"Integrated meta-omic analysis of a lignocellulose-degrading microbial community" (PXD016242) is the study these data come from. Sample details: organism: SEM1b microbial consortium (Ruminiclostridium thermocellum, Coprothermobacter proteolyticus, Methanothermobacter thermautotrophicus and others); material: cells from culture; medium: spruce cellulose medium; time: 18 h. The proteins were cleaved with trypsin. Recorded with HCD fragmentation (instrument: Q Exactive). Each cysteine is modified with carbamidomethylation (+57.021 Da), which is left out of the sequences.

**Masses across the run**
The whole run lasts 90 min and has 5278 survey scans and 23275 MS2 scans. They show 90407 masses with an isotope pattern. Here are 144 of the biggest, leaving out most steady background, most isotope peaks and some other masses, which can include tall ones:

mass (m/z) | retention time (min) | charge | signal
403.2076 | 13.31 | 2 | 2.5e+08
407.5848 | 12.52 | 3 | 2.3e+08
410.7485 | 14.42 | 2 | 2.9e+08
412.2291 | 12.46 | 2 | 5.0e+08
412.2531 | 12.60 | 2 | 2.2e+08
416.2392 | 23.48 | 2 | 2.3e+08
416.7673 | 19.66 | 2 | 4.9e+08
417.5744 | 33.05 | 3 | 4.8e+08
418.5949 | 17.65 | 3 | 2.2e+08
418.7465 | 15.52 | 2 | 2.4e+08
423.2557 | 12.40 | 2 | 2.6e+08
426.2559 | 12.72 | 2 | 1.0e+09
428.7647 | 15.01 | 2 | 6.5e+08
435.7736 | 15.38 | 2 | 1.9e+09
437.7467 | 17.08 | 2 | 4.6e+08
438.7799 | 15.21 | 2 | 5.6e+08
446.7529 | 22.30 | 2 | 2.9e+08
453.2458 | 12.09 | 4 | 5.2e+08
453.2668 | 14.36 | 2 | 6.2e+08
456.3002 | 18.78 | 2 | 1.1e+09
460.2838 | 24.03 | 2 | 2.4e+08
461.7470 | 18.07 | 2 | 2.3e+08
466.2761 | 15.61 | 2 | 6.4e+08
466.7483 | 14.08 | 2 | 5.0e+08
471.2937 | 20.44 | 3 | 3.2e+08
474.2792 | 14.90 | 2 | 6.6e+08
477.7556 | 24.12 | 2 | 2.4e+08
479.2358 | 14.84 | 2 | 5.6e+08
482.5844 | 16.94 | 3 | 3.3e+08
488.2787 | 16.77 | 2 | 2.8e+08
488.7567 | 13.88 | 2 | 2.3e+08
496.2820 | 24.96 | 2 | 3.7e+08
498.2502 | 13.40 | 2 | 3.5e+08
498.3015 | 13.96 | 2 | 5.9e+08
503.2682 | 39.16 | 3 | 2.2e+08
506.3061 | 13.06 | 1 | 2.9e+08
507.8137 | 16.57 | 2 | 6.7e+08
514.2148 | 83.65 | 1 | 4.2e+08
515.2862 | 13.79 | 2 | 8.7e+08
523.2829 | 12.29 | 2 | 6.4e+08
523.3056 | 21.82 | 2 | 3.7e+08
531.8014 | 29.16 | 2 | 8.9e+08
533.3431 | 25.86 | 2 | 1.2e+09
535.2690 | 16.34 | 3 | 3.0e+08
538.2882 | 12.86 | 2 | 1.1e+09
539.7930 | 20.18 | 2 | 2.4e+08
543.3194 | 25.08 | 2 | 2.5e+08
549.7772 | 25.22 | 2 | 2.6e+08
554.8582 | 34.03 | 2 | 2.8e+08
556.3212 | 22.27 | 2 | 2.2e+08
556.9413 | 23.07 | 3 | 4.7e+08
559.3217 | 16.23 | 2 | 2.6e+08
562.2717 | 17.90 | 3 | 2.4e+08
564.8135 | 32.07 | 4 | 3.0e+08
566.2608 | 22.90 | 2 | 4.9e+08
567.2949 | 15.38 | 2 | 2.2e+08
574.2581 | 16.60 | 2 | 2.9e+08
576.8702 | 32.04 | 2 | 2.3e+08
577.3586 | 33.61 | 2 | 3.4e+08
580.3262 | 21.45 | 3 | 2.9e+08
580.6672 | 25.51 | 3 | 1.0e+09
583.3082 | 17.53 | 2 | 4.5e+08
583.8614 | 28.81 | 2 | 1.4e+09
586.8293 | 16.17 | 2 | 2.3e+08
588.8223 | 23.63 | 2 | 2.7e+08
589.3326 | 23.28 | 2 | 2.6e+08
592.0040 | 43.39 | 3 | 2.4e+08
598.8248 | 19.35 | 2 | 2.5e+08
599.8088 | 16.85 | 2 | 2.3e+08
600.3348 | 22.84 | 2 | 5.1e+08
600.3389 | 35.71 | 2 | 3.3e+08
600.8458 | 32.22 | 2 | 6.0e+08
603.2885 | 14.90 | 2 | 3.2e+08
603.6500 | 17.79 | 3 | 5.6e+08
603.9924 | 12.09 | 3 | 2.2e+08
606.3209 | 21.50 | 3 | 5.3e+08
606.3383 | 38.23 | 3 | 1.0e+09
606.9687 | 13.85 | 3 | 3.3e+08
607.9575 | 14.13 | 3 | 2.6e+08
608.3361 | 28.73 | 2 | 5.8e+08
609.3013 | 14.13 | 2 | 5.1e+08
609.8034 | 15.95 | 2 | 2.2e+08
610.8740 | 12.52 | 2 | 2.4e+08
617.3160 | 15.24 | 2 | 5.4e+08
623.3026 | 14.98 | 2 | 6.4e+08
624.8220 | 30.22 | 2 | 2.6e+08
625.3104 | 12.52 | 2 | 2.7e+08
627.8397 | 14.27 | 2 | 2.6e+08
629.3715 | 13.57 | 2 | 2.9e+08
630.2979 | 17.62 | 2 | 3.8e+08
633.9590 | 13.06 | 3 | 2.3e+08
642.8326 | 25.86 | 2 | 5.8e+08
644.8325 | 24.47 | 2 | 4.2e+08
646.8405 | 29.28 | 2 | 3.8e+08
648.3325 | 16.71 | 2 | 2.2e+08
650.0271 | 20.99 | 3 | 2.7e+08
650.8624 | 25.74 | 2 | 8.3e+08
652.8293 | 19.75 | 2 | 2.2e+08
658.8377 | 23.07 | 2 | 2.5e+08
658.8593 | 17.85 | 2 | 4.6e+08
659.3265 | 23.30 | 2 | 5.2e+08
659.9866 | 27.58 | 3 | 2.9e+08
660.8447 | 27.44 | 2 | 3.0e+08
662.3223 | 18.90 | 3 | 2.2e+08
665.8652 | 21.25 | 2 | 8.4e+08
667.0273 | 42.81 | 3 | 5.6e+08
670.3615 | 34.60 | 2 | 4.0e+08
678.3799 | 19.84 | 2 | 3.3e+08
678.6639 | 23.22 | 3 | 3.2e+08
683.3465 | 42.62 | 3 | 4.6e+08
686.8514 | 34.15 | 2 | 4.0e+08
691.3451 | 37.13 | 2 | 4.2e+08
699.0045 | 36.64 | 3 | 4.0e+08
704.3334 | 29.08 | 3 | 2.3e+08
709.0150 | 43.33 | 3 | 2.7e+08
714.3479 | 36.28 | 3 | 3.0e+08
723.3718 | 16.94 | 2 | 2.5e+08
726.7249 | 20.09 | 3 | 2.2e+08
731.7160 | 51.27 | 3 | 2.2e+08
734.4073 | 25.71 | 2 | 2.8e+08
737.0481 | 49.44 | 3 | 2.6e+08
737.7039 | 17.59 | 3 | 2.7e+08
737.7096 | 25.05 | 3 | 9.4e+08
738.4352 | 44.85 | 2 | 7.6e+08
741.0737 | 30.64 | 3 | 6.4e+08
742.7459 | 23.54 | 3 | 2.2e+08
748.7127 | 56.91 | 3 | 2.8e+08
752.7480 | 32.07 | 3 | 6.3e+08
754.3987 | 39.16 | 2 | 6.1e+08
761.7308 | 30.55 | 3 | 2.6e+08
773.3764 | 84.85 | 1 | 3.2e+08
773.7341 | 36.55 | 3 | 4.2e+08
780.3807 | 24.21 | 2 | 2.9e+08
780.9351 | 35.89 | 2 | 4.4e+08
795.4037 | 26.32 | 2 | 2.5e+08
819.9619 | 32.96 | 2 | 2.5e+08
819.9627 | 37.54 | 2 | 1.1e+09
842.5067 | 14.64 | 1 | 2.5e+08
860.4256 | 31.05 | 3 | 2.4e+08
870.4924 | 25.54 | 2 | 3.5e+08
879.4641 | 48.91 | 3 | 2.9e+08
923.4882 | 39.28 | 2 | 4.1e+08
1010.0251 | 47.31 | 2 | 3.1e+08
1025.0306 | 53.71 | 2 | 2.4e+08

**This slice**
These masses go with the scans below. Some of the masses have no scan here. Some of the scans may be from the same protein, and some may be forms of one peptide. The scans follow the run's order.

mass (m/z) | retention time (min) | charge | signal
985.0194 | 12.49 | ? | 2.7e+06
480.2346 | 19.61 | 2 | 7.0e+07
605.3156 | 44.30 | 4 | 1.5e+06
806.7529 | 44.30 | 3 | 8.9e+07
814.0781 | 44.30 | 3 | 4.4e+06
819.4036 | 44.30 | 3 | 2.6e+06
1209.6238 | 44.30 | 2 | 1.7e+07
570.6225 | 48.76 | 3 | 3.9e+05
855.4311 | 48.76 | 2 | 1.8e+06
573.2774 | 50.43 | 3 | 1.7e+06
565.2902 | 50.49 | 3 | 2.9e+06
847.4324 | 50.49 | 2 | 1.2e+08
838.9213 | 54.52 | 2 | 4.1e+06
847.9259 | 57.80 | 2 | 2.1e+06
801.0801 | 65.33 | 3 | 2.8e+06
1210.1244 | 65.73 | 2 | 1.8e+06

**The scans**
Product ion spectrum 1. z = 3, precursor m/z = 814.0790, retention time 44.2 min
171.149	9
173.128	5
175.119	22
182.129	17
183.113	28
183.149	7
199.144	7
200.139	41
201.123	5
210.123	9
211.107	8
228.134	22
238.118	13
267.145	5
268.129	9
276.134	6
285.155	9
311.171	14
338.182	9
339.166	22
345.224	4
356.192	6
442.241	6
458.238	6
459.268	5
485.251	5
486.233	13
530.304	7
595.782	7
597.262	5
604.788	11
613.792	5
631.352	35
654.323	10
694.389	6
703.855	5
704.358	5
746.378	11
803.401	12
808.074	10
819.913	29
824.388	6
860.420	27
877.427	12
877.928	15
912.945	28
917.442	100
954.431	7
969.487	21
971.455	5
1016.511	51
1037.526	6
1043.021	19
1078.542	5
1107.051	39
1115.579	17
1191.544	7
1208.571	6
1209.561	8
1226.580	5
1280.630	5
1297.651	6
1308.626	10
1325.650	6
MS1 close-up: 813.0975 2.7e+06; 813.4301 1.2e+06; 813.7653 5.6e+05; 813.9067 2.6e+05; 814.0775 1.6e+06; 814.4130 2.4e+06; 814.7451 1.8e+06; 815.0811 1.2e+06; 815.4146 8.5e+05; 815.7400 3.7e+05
Annotated peaks: 175.119 -> y1+; 345.224 -> y3+; 459.268 -> y4+; 530.304 -> y5+; 631.352 -> y6+; 746.378 -> y7+; 803.401 -> y8+; 860.420 -> y9+; 917.442 -> y10+; 1016.511 -> y11+; 1115.579 -> y12+; 877.427 -> y18++; 912.945 -> y19++; 969.487 -> y20++; 1043.021 -> y21++; 1078.542 -> y22++; 1107.051 -> y23++; 228.134 -> b2+; 285.155 -> b3+; 356.192 -> b4+; 824.388 -> b8+; 971.455 -> b9+; 1226.580 -> b12+; 1325.650 -> b13+; 442.241 -> y4-NH3+; 210.123 -> b2-H2O+; 211.107 -> b2-NH3+; 267.145 -> b3-H2O+; 268.129 -> b3-NH3+; 338.182 -> b4-H2O+; 339.166 -> b4-NH3+; 485.251 -> b5-H2O+; 486.233 -> b5-NH3+; 954.431 -> b9-NH3+; 1208.571 -> b12-H2O+; 1209.561 -> b12-NH3+; 1308.626 -> b13-NH3+; 200.139 -> a2+; 1297.651 -> a13+; 808.074 -> precursor-H2O+++; 171.149 -> int. VV-CO; 173.128 -> int. TV-CO; 183.113 -> int. TV-H2O; 199.144 -> int. VV; 201.123 -> int. TV; 276.134 -> int. GAF; 877.928 -> y18++ iso1
Putative peptide: QVGAFLADFPGTVVVGGGDTANAVR with a sodium ion in place of a proton (+21.982 Da); the site is not settled (confidence 90%)
Protein: Phosphoglycerate kinase (pgk, B5Y8I0, Coprothermobacter proteolyticus)

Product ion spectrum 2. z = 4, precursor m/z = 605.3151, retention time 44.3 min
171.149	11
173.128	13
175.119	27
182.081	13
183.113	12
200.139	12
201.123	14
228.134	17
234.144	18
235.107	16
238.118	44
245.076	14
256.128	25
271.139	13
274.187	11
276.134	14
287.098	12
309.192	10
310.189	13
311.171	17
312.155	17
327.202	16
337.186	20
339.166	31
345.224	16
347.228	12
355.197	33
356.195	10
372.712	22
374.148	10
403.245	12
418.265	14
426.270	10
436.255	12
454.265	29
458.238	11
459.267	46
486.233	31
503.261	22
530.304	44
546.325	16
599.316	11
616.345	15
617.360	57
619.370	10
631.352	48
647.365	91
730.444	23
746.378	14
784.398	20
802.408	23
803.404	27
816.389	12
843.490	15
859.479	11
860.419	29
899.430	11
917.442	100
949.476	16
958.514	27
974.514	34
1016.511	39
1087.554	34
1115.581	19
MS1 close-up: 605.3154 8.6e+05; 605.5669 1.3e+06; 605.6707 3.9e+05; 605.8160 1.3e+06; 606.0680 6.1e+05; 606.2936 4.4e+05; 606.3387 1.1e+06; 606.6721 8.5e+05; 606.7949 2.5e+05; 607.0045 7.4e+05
Compared with scan 1, the neutral mass is about 21.98 Da lighter. The peaks in common include that scan's y5+, y6+, y7+, y8+, y9+, y10+, y11+ and y12+. Moved by the same mass: that scan's b8+ to 802.408, b9+ to 949.476.
Annotated peaks: 175.119 -> y1+; 274.187 -> y2+; 345.224 -> y3+; 459.267 -> y4+; 530.304 -> y5+; 631.352 -> y6+; 746.378 -> y7+; 803.404 -> y8+; 860.419 -> y9+; 917.442 -> y10+; 1016.511 -> y11+; 1115.581 -> y12+; 228.134 -> b2+; 356.195 -> b4+; 503.261 -> b5+; 616.345 -> b6+; 802.408 -> b8+; 949.476 -> b9+; 899.430 -> y10-H2O+; 1087.554 -> y23-NH3++; 339.166 -> b4-NH3+; 486.233 -> b5-NH3+; 599.316 -> b6-NH3+; 784.398 -> b8-H2O+; 200.139 -> a2+; 173.128 -> int. TV-CO; 183.113 -> int. TV-H2O; 201.123 -> int. TV; 238.118 -> int. PGT-H2O; 256.128 -> int. PGT; 271.139 -> int. VGGG; 276.134 -> int. GAF; 287.098 -> int. GGGD; 355.197 -> int. PGTV; 454.265 -> int. PGTVV
Putative peptide: QVGAFLADFPGTVVVGGGDTANAVR (confidence 99%)
Protein: Phosphoglycerate kinase (pgk, B5Y8I0, Coprothermobacter proteolyticus)

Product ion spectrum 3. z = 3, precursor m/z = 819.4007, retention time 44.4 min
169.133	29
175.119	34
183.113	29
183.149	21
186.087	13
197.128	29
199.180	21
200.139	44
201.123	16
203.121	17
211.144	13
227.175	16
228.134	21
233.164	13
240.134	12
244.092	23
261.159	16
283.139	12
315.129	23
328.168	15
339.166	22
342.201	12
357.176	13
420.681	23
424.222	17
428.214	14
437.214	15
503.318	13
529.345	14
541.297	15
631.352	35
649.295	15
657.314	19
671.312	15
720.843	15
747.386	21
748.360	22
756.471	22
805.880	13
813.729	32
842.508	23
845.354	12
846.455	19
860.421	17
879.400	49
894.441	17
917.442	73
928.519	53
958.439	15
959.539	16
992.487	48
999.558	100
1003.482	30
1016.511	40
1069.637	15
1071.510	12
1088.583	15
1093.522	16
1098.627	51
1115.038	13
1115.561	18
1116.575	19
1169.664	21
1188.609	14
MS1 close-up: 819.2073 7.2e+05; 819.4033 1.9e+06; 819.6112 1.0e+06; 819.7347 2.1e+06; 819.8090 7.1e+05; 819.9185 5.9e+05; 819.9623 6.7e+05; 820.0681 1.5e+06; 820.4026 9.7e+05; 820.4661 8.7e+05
Annotated peaks: 175.119 -> y1+; 631.352 -> y6+; 860.421 -> y9+; 917.442 -> y10+; 1016.511 -> y11+; 1115.038 -> y23++; 228.134 -> b2+; 339.166 -> b4-NH3+; 200.139 -> a2+; 813.729 -> precursor-NH3+++
Putative peptide: QVGAFLADFPGTVVVGGGDTANAVR, carrying a calcium ion in place of two protons (+37.947 Da) at an undetermined site (confidence 40%)
Protein: Phosphoglycerate kinase (pgk, B5Y8I0, Coprothermobacter proteolyticus), if the peptide is right

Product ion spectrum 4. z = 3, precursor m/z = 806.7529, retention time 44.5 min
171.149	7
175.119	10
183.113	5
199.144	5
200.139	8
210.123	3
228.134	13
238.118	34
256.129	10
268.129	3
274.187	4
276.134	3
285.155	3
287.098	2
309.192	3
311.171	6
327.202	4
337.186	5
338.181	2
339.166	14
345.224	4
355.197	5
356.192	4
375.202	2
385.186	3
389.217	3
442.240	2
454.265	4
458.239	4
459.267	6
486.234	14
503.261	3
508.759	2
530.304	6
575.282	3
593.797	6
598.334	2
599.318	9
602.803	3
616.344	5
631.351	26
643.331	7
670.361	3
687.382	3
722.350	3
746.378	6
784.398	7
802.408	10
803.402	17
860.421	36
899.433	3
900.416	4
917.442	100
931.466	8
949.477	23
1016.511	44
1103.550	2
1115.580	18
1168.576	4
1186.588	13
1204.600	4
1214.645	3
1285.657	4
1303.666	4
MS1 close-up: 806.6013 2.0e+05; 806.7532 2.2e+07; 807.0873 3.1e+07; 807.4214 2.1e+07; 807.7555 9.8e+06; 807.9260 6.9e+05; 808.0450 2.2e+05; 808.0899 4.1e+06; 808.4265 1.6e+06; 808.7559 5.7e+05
The same neutral mass as scan 2, in a different charge state and at about the same time. Shared peaks include that scan's y5+, y6+, y7+, y8+, y9+, y10+, y11+ and y12+.
Annotated peaks: 175.119 -> y1+; 274.187 -> y2+; 345.224 -> y3+; 459.267 -> y4+; 530.304 -> y5+; 631.351 -> y6+; 746.378 -> y7+; 803.402 -> y8+; 860.421 -> y9+; 917.442 -> y10+; 1016.511 -> y11+; 508.759 -> y11++; 1115.580 -> y12+; 1214.645 -> y13+; 228.134 -> b2+; 285.155 -> b3+; 356.192 -> b4+; 503.261 -> b5+; 616.344 -> b6+; 687.382 -> b7+; 802.408 -> b8+; 949.477 -> b9+; 1103.550 -> b11+; 1204.600 -> b12+; 1303.666 -> b13+; 442.240 -> y4-NH3+; 899.433 -> y10-H2O+; 900.416 -> y10-NH3+; 210.123 -> b2-H2O+; 268.129 -> b3-NH3+; 338.181 -> b4-H2O+; 339.166 -> b4-NH3+; 486.234 -> b5-NH3+; 598.334 -> b6-H2O+; 599.318 -> b6-NH3+; 670.361 -> b7-NH3+; 784.398 -> b8-H2O+; 931.466 -> b9-H2O+; 1186.588 -> b12-H2O+; 1285.657 -> b13-H2O+; 200.139 -> a2+; 171.149 -> int. VV-CO; 199.144 -> int. VV; 238.118 -> int. PGT-H2O; 256.129 -> int. PGT; 276.134 -> int. GAF; 287.098 -> int. GGGD; 355.197 -> int. PGTV; 375.202 -> int. VGAF; 389.217 -> int. GAFL; 454.265 -> int. PGTVV
Putative peptide: QVGAFLADFPGTVVVGGGDTANAVR (confidence 99%)
Protein: Phosphoglycerate kinase (pgk, B5Y8I0, Coprothermobacter proteolyticus)

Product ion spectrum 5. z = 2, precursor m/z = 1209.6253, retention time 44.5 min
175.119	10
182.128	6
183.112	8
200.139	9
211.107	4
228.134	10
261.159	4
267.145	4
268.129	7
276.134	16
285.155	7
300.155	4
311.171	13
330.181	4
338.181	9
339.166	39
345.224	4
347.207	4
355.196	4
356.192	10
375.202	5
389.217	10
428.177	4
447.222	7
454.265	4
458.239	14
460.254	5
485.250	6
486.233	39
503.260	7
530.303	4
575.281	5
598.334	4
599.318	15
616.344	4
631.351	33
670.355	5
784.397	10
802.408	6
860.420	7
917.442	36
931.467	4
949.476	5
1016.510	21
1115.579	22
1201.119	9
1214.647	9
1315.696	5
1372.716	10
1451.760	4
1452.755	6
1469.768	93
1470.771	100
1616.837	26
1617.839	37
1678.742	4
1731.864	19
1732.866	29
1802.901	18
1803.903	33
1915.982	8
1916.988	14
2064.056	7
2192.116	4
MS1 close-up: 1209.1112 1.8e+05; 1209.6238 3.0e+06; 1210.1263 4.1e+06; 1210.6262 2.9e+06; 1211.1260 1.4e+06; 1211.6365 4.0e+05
The same neutral mass as scan 4, at another charge and at about the same time. Recurring here: that scan's y3+, y5+, y6+, y9+, y10+, y11+, y12+ and y13+.
Annotated peaks: 175.119 -> y1+; 345.224 -> y3+; 530.303 -> y5+; 631.351 -> y6+; 860.420 -> y9+; 917.442 -> y10+; 1016.510 -> y11+; 1115.579 -> y12+; 1214.647 -> y13+; 1315.696 -> y14+; 1372.716 -> y15+; 1469.768 -> y16+; 1616.837 -> y17+; 1731.864 -> y18+; 1802.901 -> y19+; 1915.982 -> y20+; 228.134 -> b2+; 285.155 -> b3+; 356.192 -> b4+; 503.260 -> b5+; 616.344 -> b6+; 802.408 -> b8+; 949.476 -> b9+; 1451.760 -> y16-H2O+; 211.107 -> b2-NH3+; 267.145 -> b3-H2O+; 268.129 -> b3-NH3+; 338.181 -> b4-H2O+; 339.166 -> b4-NH3+; 485.250 -> b5-H2O+; 486.233 -> b5-NH3+; 598.334 -> b6-H2O+; 599.318 -> b6-NH3+; 670.355 -> b7-NH3+; 784.397 -> b8-H2O+; 931.467 -> b9-H2O+; 200.139 -> a2+; 1201.119 -> precursor-NH3++; 261.159 -> int. FL; 276.134 -> int. GAF; 300.155 -> int. LAD; 355.196 -> int. PGTV; 375.202 -> int. VGAF; 389.217 -> int. GAFL; 447.222 -> int. FLAD; 454.265 -> int. PGTVV; 1452.755 -> y16-H2O+ iso1; 1470.771 -> y16+ iso1; 1617.839 -> y17+ iso1; 1732.866 -> y18+ iso1; 1803.903 -> y19+ iso1; 1916.988 -> y20+ iso1
Putative peptide: QVGAFLADFPGTVVVGGGDTANAVR (confidence 99%)
Protein: Phosphoglycerate kinase (pgk, B5Y8I0, Coprothermobacter proteolyticus)

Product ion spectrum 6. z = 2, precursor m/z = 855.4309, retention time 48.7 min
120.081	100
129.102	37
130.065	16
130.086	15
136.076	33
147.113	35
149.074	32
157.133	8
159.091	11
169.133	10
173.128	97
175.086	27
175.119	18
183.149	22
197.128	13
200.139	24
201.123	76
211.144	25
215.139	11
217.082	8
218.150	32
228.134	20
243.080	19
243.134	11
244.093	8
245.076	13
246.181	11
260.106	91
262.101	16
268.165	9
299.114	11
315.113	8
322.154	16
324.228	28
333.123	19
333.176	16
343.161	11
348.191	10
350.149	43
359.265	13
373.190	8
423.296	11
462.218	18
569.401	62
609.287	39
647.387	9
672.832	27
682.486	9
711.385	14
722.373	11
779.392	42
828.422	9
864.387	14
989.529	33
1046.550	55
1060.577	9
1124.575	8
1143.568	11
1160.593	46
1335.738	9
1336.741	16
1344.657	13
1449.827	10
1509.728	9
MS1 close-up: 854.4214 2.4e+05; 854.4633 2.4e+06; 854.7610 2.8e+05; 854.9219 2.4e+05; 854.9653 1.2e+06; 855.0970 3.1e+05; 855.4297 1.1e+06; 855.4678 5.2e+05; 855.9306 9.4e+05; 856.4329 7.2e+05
Annotated peaks: 147.113 -> y1+; 218.150 -> y2+; 333.176 -> y3+; 462.218 -> y4+; 609.287 -> y5+; 722.373 -> y6+; 779.392 -> y7+; 989.529 -> y9+; 1046.550 -> y10+; 1160.593 -> y11+; 1509.728 -> y13+; 201.123 -> b2+; 348.191 -> b3+; 129.102 -> y1-H2O+; 130.086 -> y1-NH3+; 200.139 -> y2-H2O+; 1143.568 -> y11-NH3+; 1344.657 -> y12-H2O+; 672.832 -> y12-H2O++; 173.128 -> a2+; 183.149 -> int. PL-CO; 211.144 -> int. PL; 217.082 -> int. ED-CO; 245.076 -> int. ED; 268.165 -> int. GPL; 322.154 -> int. FW[Oxidation]-CO; 350.149 -> int. FW[Oxidation]; 120.081 -> Imm-F; 159.091 -> Imm-W
Putative peptide: TVFW[Oxidation]NGPLGLFEDAK (confidence 90%)
Protein: Phosphoglycerate kinase (pgk, B5Y8I0, Coprothermobacter proteolyticus)

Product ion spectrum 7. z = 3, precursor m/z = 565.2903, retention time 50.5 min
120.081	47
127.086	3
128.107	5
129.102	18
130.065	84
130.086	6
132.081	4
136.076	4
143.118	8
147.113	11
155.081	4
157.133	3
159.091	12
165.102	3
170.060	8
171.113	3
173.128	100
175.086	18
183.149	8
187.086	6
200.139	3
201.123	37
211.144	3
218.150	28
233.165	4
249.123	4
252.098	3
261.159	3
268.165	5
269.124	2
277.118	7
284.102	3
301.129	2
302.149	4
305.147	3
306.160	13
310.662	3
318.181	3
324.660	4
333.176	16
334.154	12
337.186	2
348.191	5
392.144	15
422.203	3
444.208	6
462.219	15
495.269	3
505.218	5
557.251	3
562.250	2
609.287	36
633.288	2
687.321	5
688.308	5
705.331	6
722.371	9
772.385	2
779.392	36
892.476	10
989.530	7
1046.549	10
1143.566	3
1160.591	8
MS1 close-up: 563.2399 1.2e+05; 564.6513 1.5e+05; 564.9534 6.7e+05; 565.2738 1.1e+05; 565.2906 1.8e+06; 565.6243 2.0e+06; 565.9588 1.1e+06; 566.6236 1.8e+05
Relative to scan 6, this peptide measures about 16.00 Da lighter. The peaks in common include scan 6's y3+, y4+, y5+, y6+, y7+, y9+, y10+ and y11+.
Annotated peaks: 147.113 -> y1+; 218.150 -> y2+; 333.176 -> y3+; 462.219 -> y4+; 609.287 -> y5+; 305.147 -> y5++; 722.371 -> y6+; 779.392 -> y7+; 892.476 -> y8+; 989.530 -> y9+; 495.269 -> y9++; 1046.549 -> y10+; 1160.591 -> y11+; 201.123 -> b2+; 348.191 -> b3+; 705.331 -> b6+; 129.102 -> y1-H2O+; 130.086 -> y1-NH3+; 200.139 -> y2-H2O+; 444.208 -> y4-H2O+; 1143.566 -> y11-NH3+; 687.321 -> b6-H2O+; 688.308 -> b6-NH3+; 173.128 -> a2+; 127.086 -> int. GP-CO; 143.118 -> int. LG-CO; 155.081 -> int. GP; 171.113 -> int. LG; 183.149 -> int. PL-CO; 211.144 -> int. PL; 233.165 -> int. LF-CO; 249.123 -> int. FE-CO; 261.159 -> int. LF; 268.165 -> int. GPL; 269.124 -> int. NGP; 277.118 -> int. FE; 301.129 -> int. WN; 306.160 -> int. FW-CO; 318.181 -> int. GLF; 334.154 -> int. FW; 392.144 -> int. FED; 505.218 -> int. FWNG; 120.081 -> Imm-F; 159.091 -> Imm-W
Putative peptide: TVFWNGPLGLFEDAK (confidence 99%)
Protein: Phosphoglycerate kinase (pgk, B5Y8I0, Coprothermobacter proteolyticus)

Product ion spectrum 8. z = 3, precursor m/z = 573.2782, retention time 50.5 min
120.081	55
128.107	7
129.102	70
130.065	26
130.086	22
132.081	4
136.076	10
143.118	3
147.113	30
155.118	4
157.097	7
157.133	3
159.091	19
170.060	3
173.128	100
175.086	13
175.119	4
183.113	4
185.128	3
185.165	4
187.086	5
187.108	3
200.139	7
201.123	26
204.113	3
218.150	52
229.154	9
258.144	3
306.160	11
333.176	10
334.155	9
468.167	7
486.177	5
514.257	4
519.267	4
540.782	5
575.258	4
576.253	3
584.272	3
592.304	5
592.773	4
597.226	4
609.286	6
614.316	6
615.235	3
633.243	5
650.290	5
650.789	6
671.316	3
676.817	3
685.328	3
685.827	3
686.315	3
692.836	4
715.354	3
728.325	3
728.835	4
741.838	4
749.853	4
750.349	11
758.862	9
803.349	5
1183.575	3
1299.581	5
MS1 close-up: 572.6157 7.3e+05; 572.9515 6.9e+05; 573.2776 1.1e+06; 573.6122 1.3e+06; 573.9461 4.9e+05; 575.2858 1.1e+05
Against scan 7, this peptide measures about 23.96 Da heavier. Shared peaks include scan 7's b2+, y1+, y2+ and y3+. Moved by the same mass: that scan's y4+ to 486.177, y5+ to 633.243, y7+ to 803.349.
Annotated peaks: 147.113 -> y1+; 218.150 -> y2+; 333.176 -> y3+; 486.177 -> y4+; 633.243 -> y5+; 803.349 -> y7+; 592.773 -> y11++; 201.123 -> b2+; 129.102 -> y1-H2O+; 130.086 -> y1-NH3+; 200.139 -> y2-H2O+; 468.167 -> y4-H2O+; 615.235 -> y5-H2O+; 728.325 -> y6-H2O+; 584.272 -> y11-NH3++; 676.817 -> y12-H2O++; 750.349 -> y13-H2O++; 183.113 -> b2-H2O+; 173.128 -> a2+; 306.160 -> int. FW-CO; 334.155 -> int. FW; 120.081 -> Imm-F; 159.091 -> Imm-W
Putative peptide: TVFWNGPLGLFEDAK with an aluminium ion in place of three protons (+23.958 Da) (unlocalised) (confidence 90%)
Protein: Phosphoglycerate kinase (pgk, B5Y8I0, Coprothermobacter proteolyticus)

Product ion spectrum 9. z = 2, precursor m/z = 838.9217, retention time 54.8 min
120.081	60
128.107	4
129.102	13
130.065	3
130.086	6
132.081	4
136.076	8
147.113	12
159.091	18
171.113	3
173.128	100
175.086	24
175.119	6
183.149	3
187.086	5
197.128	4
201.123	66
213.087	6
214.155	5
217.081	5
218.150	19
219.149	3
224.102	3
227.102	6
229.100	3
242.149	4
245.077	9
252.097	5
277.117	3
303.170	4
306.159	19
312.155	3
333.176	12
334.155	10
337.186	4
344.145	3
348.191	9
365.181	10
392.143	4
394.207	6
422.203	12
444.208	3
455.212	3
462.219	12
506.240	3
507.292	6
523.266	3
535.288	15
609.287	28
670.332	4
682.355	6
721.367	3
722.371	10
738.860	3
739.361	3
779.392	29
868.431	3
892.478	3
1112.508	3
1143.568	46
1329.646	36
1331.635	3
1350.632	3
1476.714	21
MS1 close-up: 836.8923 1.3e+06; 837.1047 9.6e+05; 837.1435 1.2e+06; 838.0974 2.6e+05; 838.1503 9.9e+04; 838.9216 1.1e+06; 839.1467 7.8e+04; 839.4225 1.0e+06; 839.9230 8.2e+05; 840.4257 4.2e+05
Relative to scan 7, this peptide measures about 17.02 Da lighter. The peaks in common include scan 7's y1+, y2+, y3+, y4+, y5+, y6+, y7+ and y8+. Moved by the same mass: that scan's y11+ to 1143.568.
Annotated peaks: 147.113 -> y1+; 218.150 -> y2+; 333.176 -> y3+; 462.219 -> y4+; 609.287 -> y5+; 722.371 -> y6+; 779.392 -> y7+; 892.478 -> y8+; 1143.568 -> y11+; 1329.646 -> y12+; 1476.714 -> y13+; 738.860 -> y13++; 201.123 -> b2+; 348.191 -> b3+; 129.102 -> y1-H2O+; 130.086 -> y1-NH3+; 444.208 -> y4-H2O+; 173.128 -> a2+; 171.113 -> int. LG; 217.081 -> int. ED-CO; 245.077 -> int. ED; 252.097 -> int. N[Ammonia-loss]GP; 277.117 -> int. FE; 306.159 -> int. FW-CO; 334.155 -> int. FW; 365.181 -> int. N[Ammonia-loss]GPL; 392.143 -> int. FED; 120.081 -> Imm-F; 159.091 -> Imm-W; 739.361 -> y13++ iso1
Putative peptide: TVFWN[Ammonia-loss]GPLGLFEDAK (confidence 70%)
Protein: Phosphoglycerate kinase (pgk, B5Y8I0, Coprothermobacter proteolyticus), if the peptide is right

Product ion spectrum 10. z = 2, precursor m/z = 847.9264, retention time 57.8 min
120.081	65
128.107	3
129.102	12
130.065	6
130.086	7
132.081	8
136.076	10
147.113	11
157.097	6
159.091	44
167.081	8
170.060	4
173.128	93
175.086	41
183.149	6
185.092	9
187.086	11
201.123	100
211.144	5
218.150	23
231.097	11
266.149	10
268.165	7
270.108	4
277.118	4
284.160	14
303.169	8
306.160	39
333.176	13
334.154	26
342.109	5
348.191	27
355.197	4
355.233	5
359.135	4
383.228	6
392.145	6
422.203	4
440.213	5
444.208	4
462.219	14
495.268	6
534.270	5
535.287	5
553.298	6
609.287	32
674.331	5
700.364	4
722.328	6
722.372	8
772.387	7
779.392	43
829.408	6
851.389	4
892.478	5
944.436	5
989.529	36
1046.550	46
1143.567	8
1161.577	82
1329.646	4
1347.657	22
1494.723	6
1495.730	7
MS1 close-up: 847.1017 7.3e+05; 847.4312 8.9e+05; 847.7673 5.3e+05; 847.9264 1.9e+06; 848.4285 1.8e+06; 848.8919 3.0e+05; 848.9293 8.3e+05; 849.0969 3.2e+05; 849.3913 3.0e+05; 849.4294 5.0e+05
Relative to scan 7, the neutral mass is about 0.99 Da heavier. Shared peaks include scan 7's y4+, y5+, y6+, y7+, y8+, y9+, y9++ and y10+. Moved by the same mass: scan 7's y11+ to 1161.577.
Annotated peaks: 147.113 -> y1+; 218.150 -> y2+; 333.176 -> y3+; 462.219 -> y4+; 609.287 -> y5+; 722.372 -> y6+; 779.392 -> y7+; 892.478 -> y8+; 989.529 -> y9+; 495.268 -> y9++; 1046.550 -> y10+; 1161.577 -> y11+; 1347.657 -> y12+; 674.331 -> y12++; 1494.723 -> y13+; 201.123 -> b2+; 348.191 -> b3+; 534.270 -> b4+; 129.102 -> y1-H2O+; 130.086 -> y1-NH3+; 444.208 -> y4-H2O+; 1143.567 -> y11-H2O+; 1329.646 -> y12-H2O+; 173.128 -> a2+; 183.149 -> int. PL-CO; 211.144 -> int. PL; 268.165 -> int. GPL; 270.108 -> int. N[Deamidated]GP; 277.118 -> int. FE; 306.160 -> int. FW-CO; 334.154 -> int. FW; 359.135 -> int. WN[Deamidated]G; 392.145 -> int. FED; 120.081 -> Imm-F; 159.091 -> Imm-W; 1495.730 -> y13+ iso1
Putative peptide: TVFWN[Deamidated]GPLGLFEDAK (confidence 99%)
Protein: Phosphoglycerate kinase (pgk, B5Y8I0, Coprothermobacter proteolyticus)

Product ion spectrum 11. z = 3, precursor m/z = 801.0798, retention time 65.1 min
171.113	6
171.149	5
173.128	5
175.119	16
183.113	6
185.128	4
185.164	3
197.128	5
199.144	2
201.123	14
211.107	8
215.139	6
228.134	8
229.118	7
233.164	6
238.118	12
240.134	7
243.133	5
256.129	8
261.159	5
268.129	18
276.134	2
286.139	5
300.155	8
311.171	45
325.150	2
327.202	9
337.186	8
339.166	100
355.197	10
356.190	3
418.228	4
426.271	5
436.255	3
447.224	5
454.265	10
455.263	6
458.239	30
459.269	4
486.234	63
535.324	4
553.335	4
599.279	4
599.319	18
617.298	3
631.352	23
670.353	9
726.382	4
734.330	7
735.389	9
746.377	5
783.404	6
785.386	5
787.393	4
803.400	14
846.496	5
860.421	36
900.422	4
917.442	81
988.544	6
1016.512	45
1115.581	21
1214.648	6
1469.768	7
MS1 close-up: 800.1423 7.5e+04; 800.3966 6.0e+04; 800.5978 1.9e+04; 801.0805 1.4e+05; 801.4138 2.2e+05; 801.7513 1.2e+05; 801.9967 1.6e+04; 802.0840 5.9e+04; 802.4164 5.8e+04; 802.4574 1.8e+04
Relative to scan 2, the neutral mass is about 17.01 Da lighter. Recurring here: scan 2's y4+, y6+, y7+, y8+, y9+, y10+, y11+ and y12+. Moved by the same mass: that scan's b6+ to 599.319, b8+ to 785.386.
Annotated peaks: 175.119 -> y1+; 459.269 -> y4+; 631.352 -> y6+; 746.377 -> y7+; 803.400 -> y8+; 860.421 -> y9+; 917.442 -> y10+; 1016.512 -> y11+; 1115.581 -> y12+; 1214.648 -> y13+; 1469.768 -> y16+; 735.389 -> y16++; 211.107 -> b2+; 268.129 -> b3+; 339.166 -> b4+; 486.234 -> b5+; 599.319 -> b6+; 670.353 -> b7+; 785.386 -> b8+; 900.422 -> y10-NH3+; 726.382 -> y16-H2O++; 183.113 -> a2+; 240.134 -> a3+; 311.171 -> a4+; 458.239 -> a5+; 171.113 -> int. AV; 171.149 -> int. VV-CO; 173.128 -> int. TV-CO; 185.128 -> int. LA; 199.144 -> int. VV; 201.123 -> int. TV; 228.134 -> int. VGA; 233.164 -> int. FL-CO; 238.118 -> int. PGT-H2O; 256.129 -> int. PGT; 261.159 -> int. FL; 276.134 -> int. GAF; 300.155 -> int. LAD; 355.197 -> int. PGTV; 356.190 -> int. ANAV; 447.224 -> int. FLAD; 454.265 -> int. PGTVV; 553.335 -> int. PGTVVV
Putative peptide: [Gln->pyro-Glu]-QVGAFLADFPGTVVVGGGDTANAVR (confidence 99%)
Protein: Phosphoglycerate kinase (pgk, B5Y8I0, Coprothermobacter proteolyticus)

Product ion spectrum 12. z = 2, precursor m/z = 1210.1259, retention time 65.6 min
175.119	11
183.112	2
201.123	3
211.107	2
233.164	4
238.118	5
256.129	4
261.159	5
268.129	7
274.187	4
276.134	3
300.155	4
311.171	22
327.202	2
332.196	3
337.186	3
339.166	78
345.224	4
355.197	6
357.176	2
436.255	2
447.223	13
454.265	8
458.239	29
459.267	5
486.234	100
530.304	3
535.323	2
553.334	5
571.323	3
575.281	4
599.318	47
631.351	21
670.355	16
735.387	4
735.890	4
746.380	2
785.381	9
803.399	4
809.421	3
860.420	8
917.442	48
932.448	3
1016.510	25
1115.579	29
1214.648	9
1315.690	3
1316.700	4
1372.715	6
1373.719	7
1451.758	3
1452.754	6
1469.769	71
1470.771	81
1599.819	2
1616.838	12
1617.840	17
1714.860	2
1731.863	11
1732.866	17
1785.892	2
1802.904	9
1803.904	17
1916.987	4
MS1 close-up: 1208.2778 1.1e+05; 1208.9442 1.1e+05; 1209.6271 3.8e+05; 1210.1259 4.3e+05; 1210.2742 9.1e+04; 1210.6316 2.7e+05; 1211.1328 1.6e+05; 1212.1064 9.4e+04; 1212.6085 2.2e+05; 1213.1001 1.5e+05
Against scan 4, this peptide measures about 1.00 Da heavier. Recurring here: that scan's y5+, y6+, y7+, y9+, y10+, y11+, y12+ and y13+. Moved by the same mass: that scan's b8+ to 803.399.
Annotated peaks: 175.119 -> y1+; 274.187 -> y2+; 345.224 -> y3+; 459.267 -> y4+; 530.304 -> y5+; 631.351 -> y6+; 746.380 -> y7+; 860.420 -> y9+; 917.442 -> y10+; 1016.510 -> y11+; 1115.579 -> y12+; 1214.648 -> y13+; 1315.690 -> y14+; 1372.715 -> y15+; 1469.769 -> y16+; 735.387 -> y16++; 1731.863 -> y18+; 1802.904 -> y19+; 357.176 -> b4+; 803.399 -> b8+; 1616.838 -> b17+; 1451.758 -> y16-H2O+; 1452.754 -> y16-NH3+; 211.107 -> b2-H2O+; 268.129 -> b3-H2O+; 339.166 -> b4-H2O+; 486.234 -> b5-H2O+; 599.318 -> b6-H2O+; 670.355 -> b7-H2O+; 785.381 -> b8-H2O+; 932.448 -> b9-H2O+; 201.123 -> a2+; 233.164 -> int. FL-CO; 238.118 -> int. PGT-H2O; 256.129 -> int. PGT; 261.159 -> int. FL; 276.134 -> int. GAF; 300.155 -> int. LAD; 332.196 -> int. AFL; 355.197 -> int. PGTV; 447.223 -> int. FLAD; 454.265 -> int. PGTVV; 553.334 -> int. PGTVVV; 735.890 -> y16++ iso1; 1316.700 -> y14+ iso1; 1373.719 -> y15+ iso1; 1470.771 -> y16+ iso1; 1617.840 -> b17+ iso1; 1732.866 -> y18+ iso1; 1803.904 -> y19+ iso1
Putative peptide: Q[Deamidated]VGAFLADFPGTVVVGGGDTANAVR (confidence 85%); alternatively QVGAFLADFPGTVVVGGGDTANAVR via the M+1 peak (confidence 5%)
Either deamidation, or the instrument picked a heavier isotope.
Protein: Phosphoglycerate kinase (pgk, B5Y8I0, Coprothermobacter proteolyticus)

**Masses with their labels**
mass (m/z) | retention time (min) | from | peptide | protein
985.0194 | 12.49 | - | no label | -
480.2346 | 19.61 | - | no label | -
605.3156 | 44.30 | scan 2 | QVGAFLADFPGTVVVGGGDTANAVR | pgk
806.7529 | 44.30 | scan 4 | QVGAFLADFPGTVVVGGGDTANAVR | pgk
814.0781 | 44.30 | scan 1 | QVGAFLADFPGTVVVGGGDTANAVR with a sodium ion in place of a proton (+21.982 Da); the site is not settled | pgk
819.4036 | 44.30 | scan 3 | QVGAFLADFPGTVVVGGGDTANAVR with a calcium ion in place of two protons (+37.947 Da); the site is not settled (only a guess) | pgk, if the peptide is right
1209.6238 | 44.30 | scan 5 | QVGAFLADFPGTVVVGGGDTANAVR | pgk
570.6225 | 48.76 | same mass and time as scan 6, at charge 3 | TVFW[Oxidation]NGPLGLFEDAK | pgk
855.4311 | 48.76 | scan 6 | TVFW[Oxidation]NGPLGLFEDAK | pgk
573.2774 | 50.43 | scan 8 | TVFWNGPLGLFEDAK with an aluminium ion in place of three protons (+23.958 Da); the site is not settled | pgk
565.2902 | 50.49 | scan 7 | TVFWNGPLGLFEDAK | pgk
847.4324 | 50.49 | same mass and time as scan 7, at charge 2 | TVFWNGPLGLFEDAK | pgk
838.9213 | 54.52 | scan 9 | TVFWN[Ammonia-loss]GPLGLFEDAK (uncertain) | pgk, if the peptide is right
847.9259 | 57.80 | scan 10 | TVFWN[Deamidated]GPLGLFEDAK | pgk
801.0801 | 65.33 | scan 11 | [Gln->pyro-Glu]-QVGAFLADFPGTVVVGGGDTANAVR | pgk
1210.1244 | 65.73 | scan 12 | Q[Deamidated]VGAFLADFPGTVVVGGGDTANAVR | pgk

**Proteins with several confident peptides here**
- Scans 1, 2, 4, 5, 6, 7, 8, 10, 11 and 12: 2 peptides of Phosphoglycerate kinase (pgk, B5Y8I0, Coprothermobacter proteolyticus). These scans cover residues 311-325 and 332-356 of its 393 residues. Scans 3 and 9 may belong here too.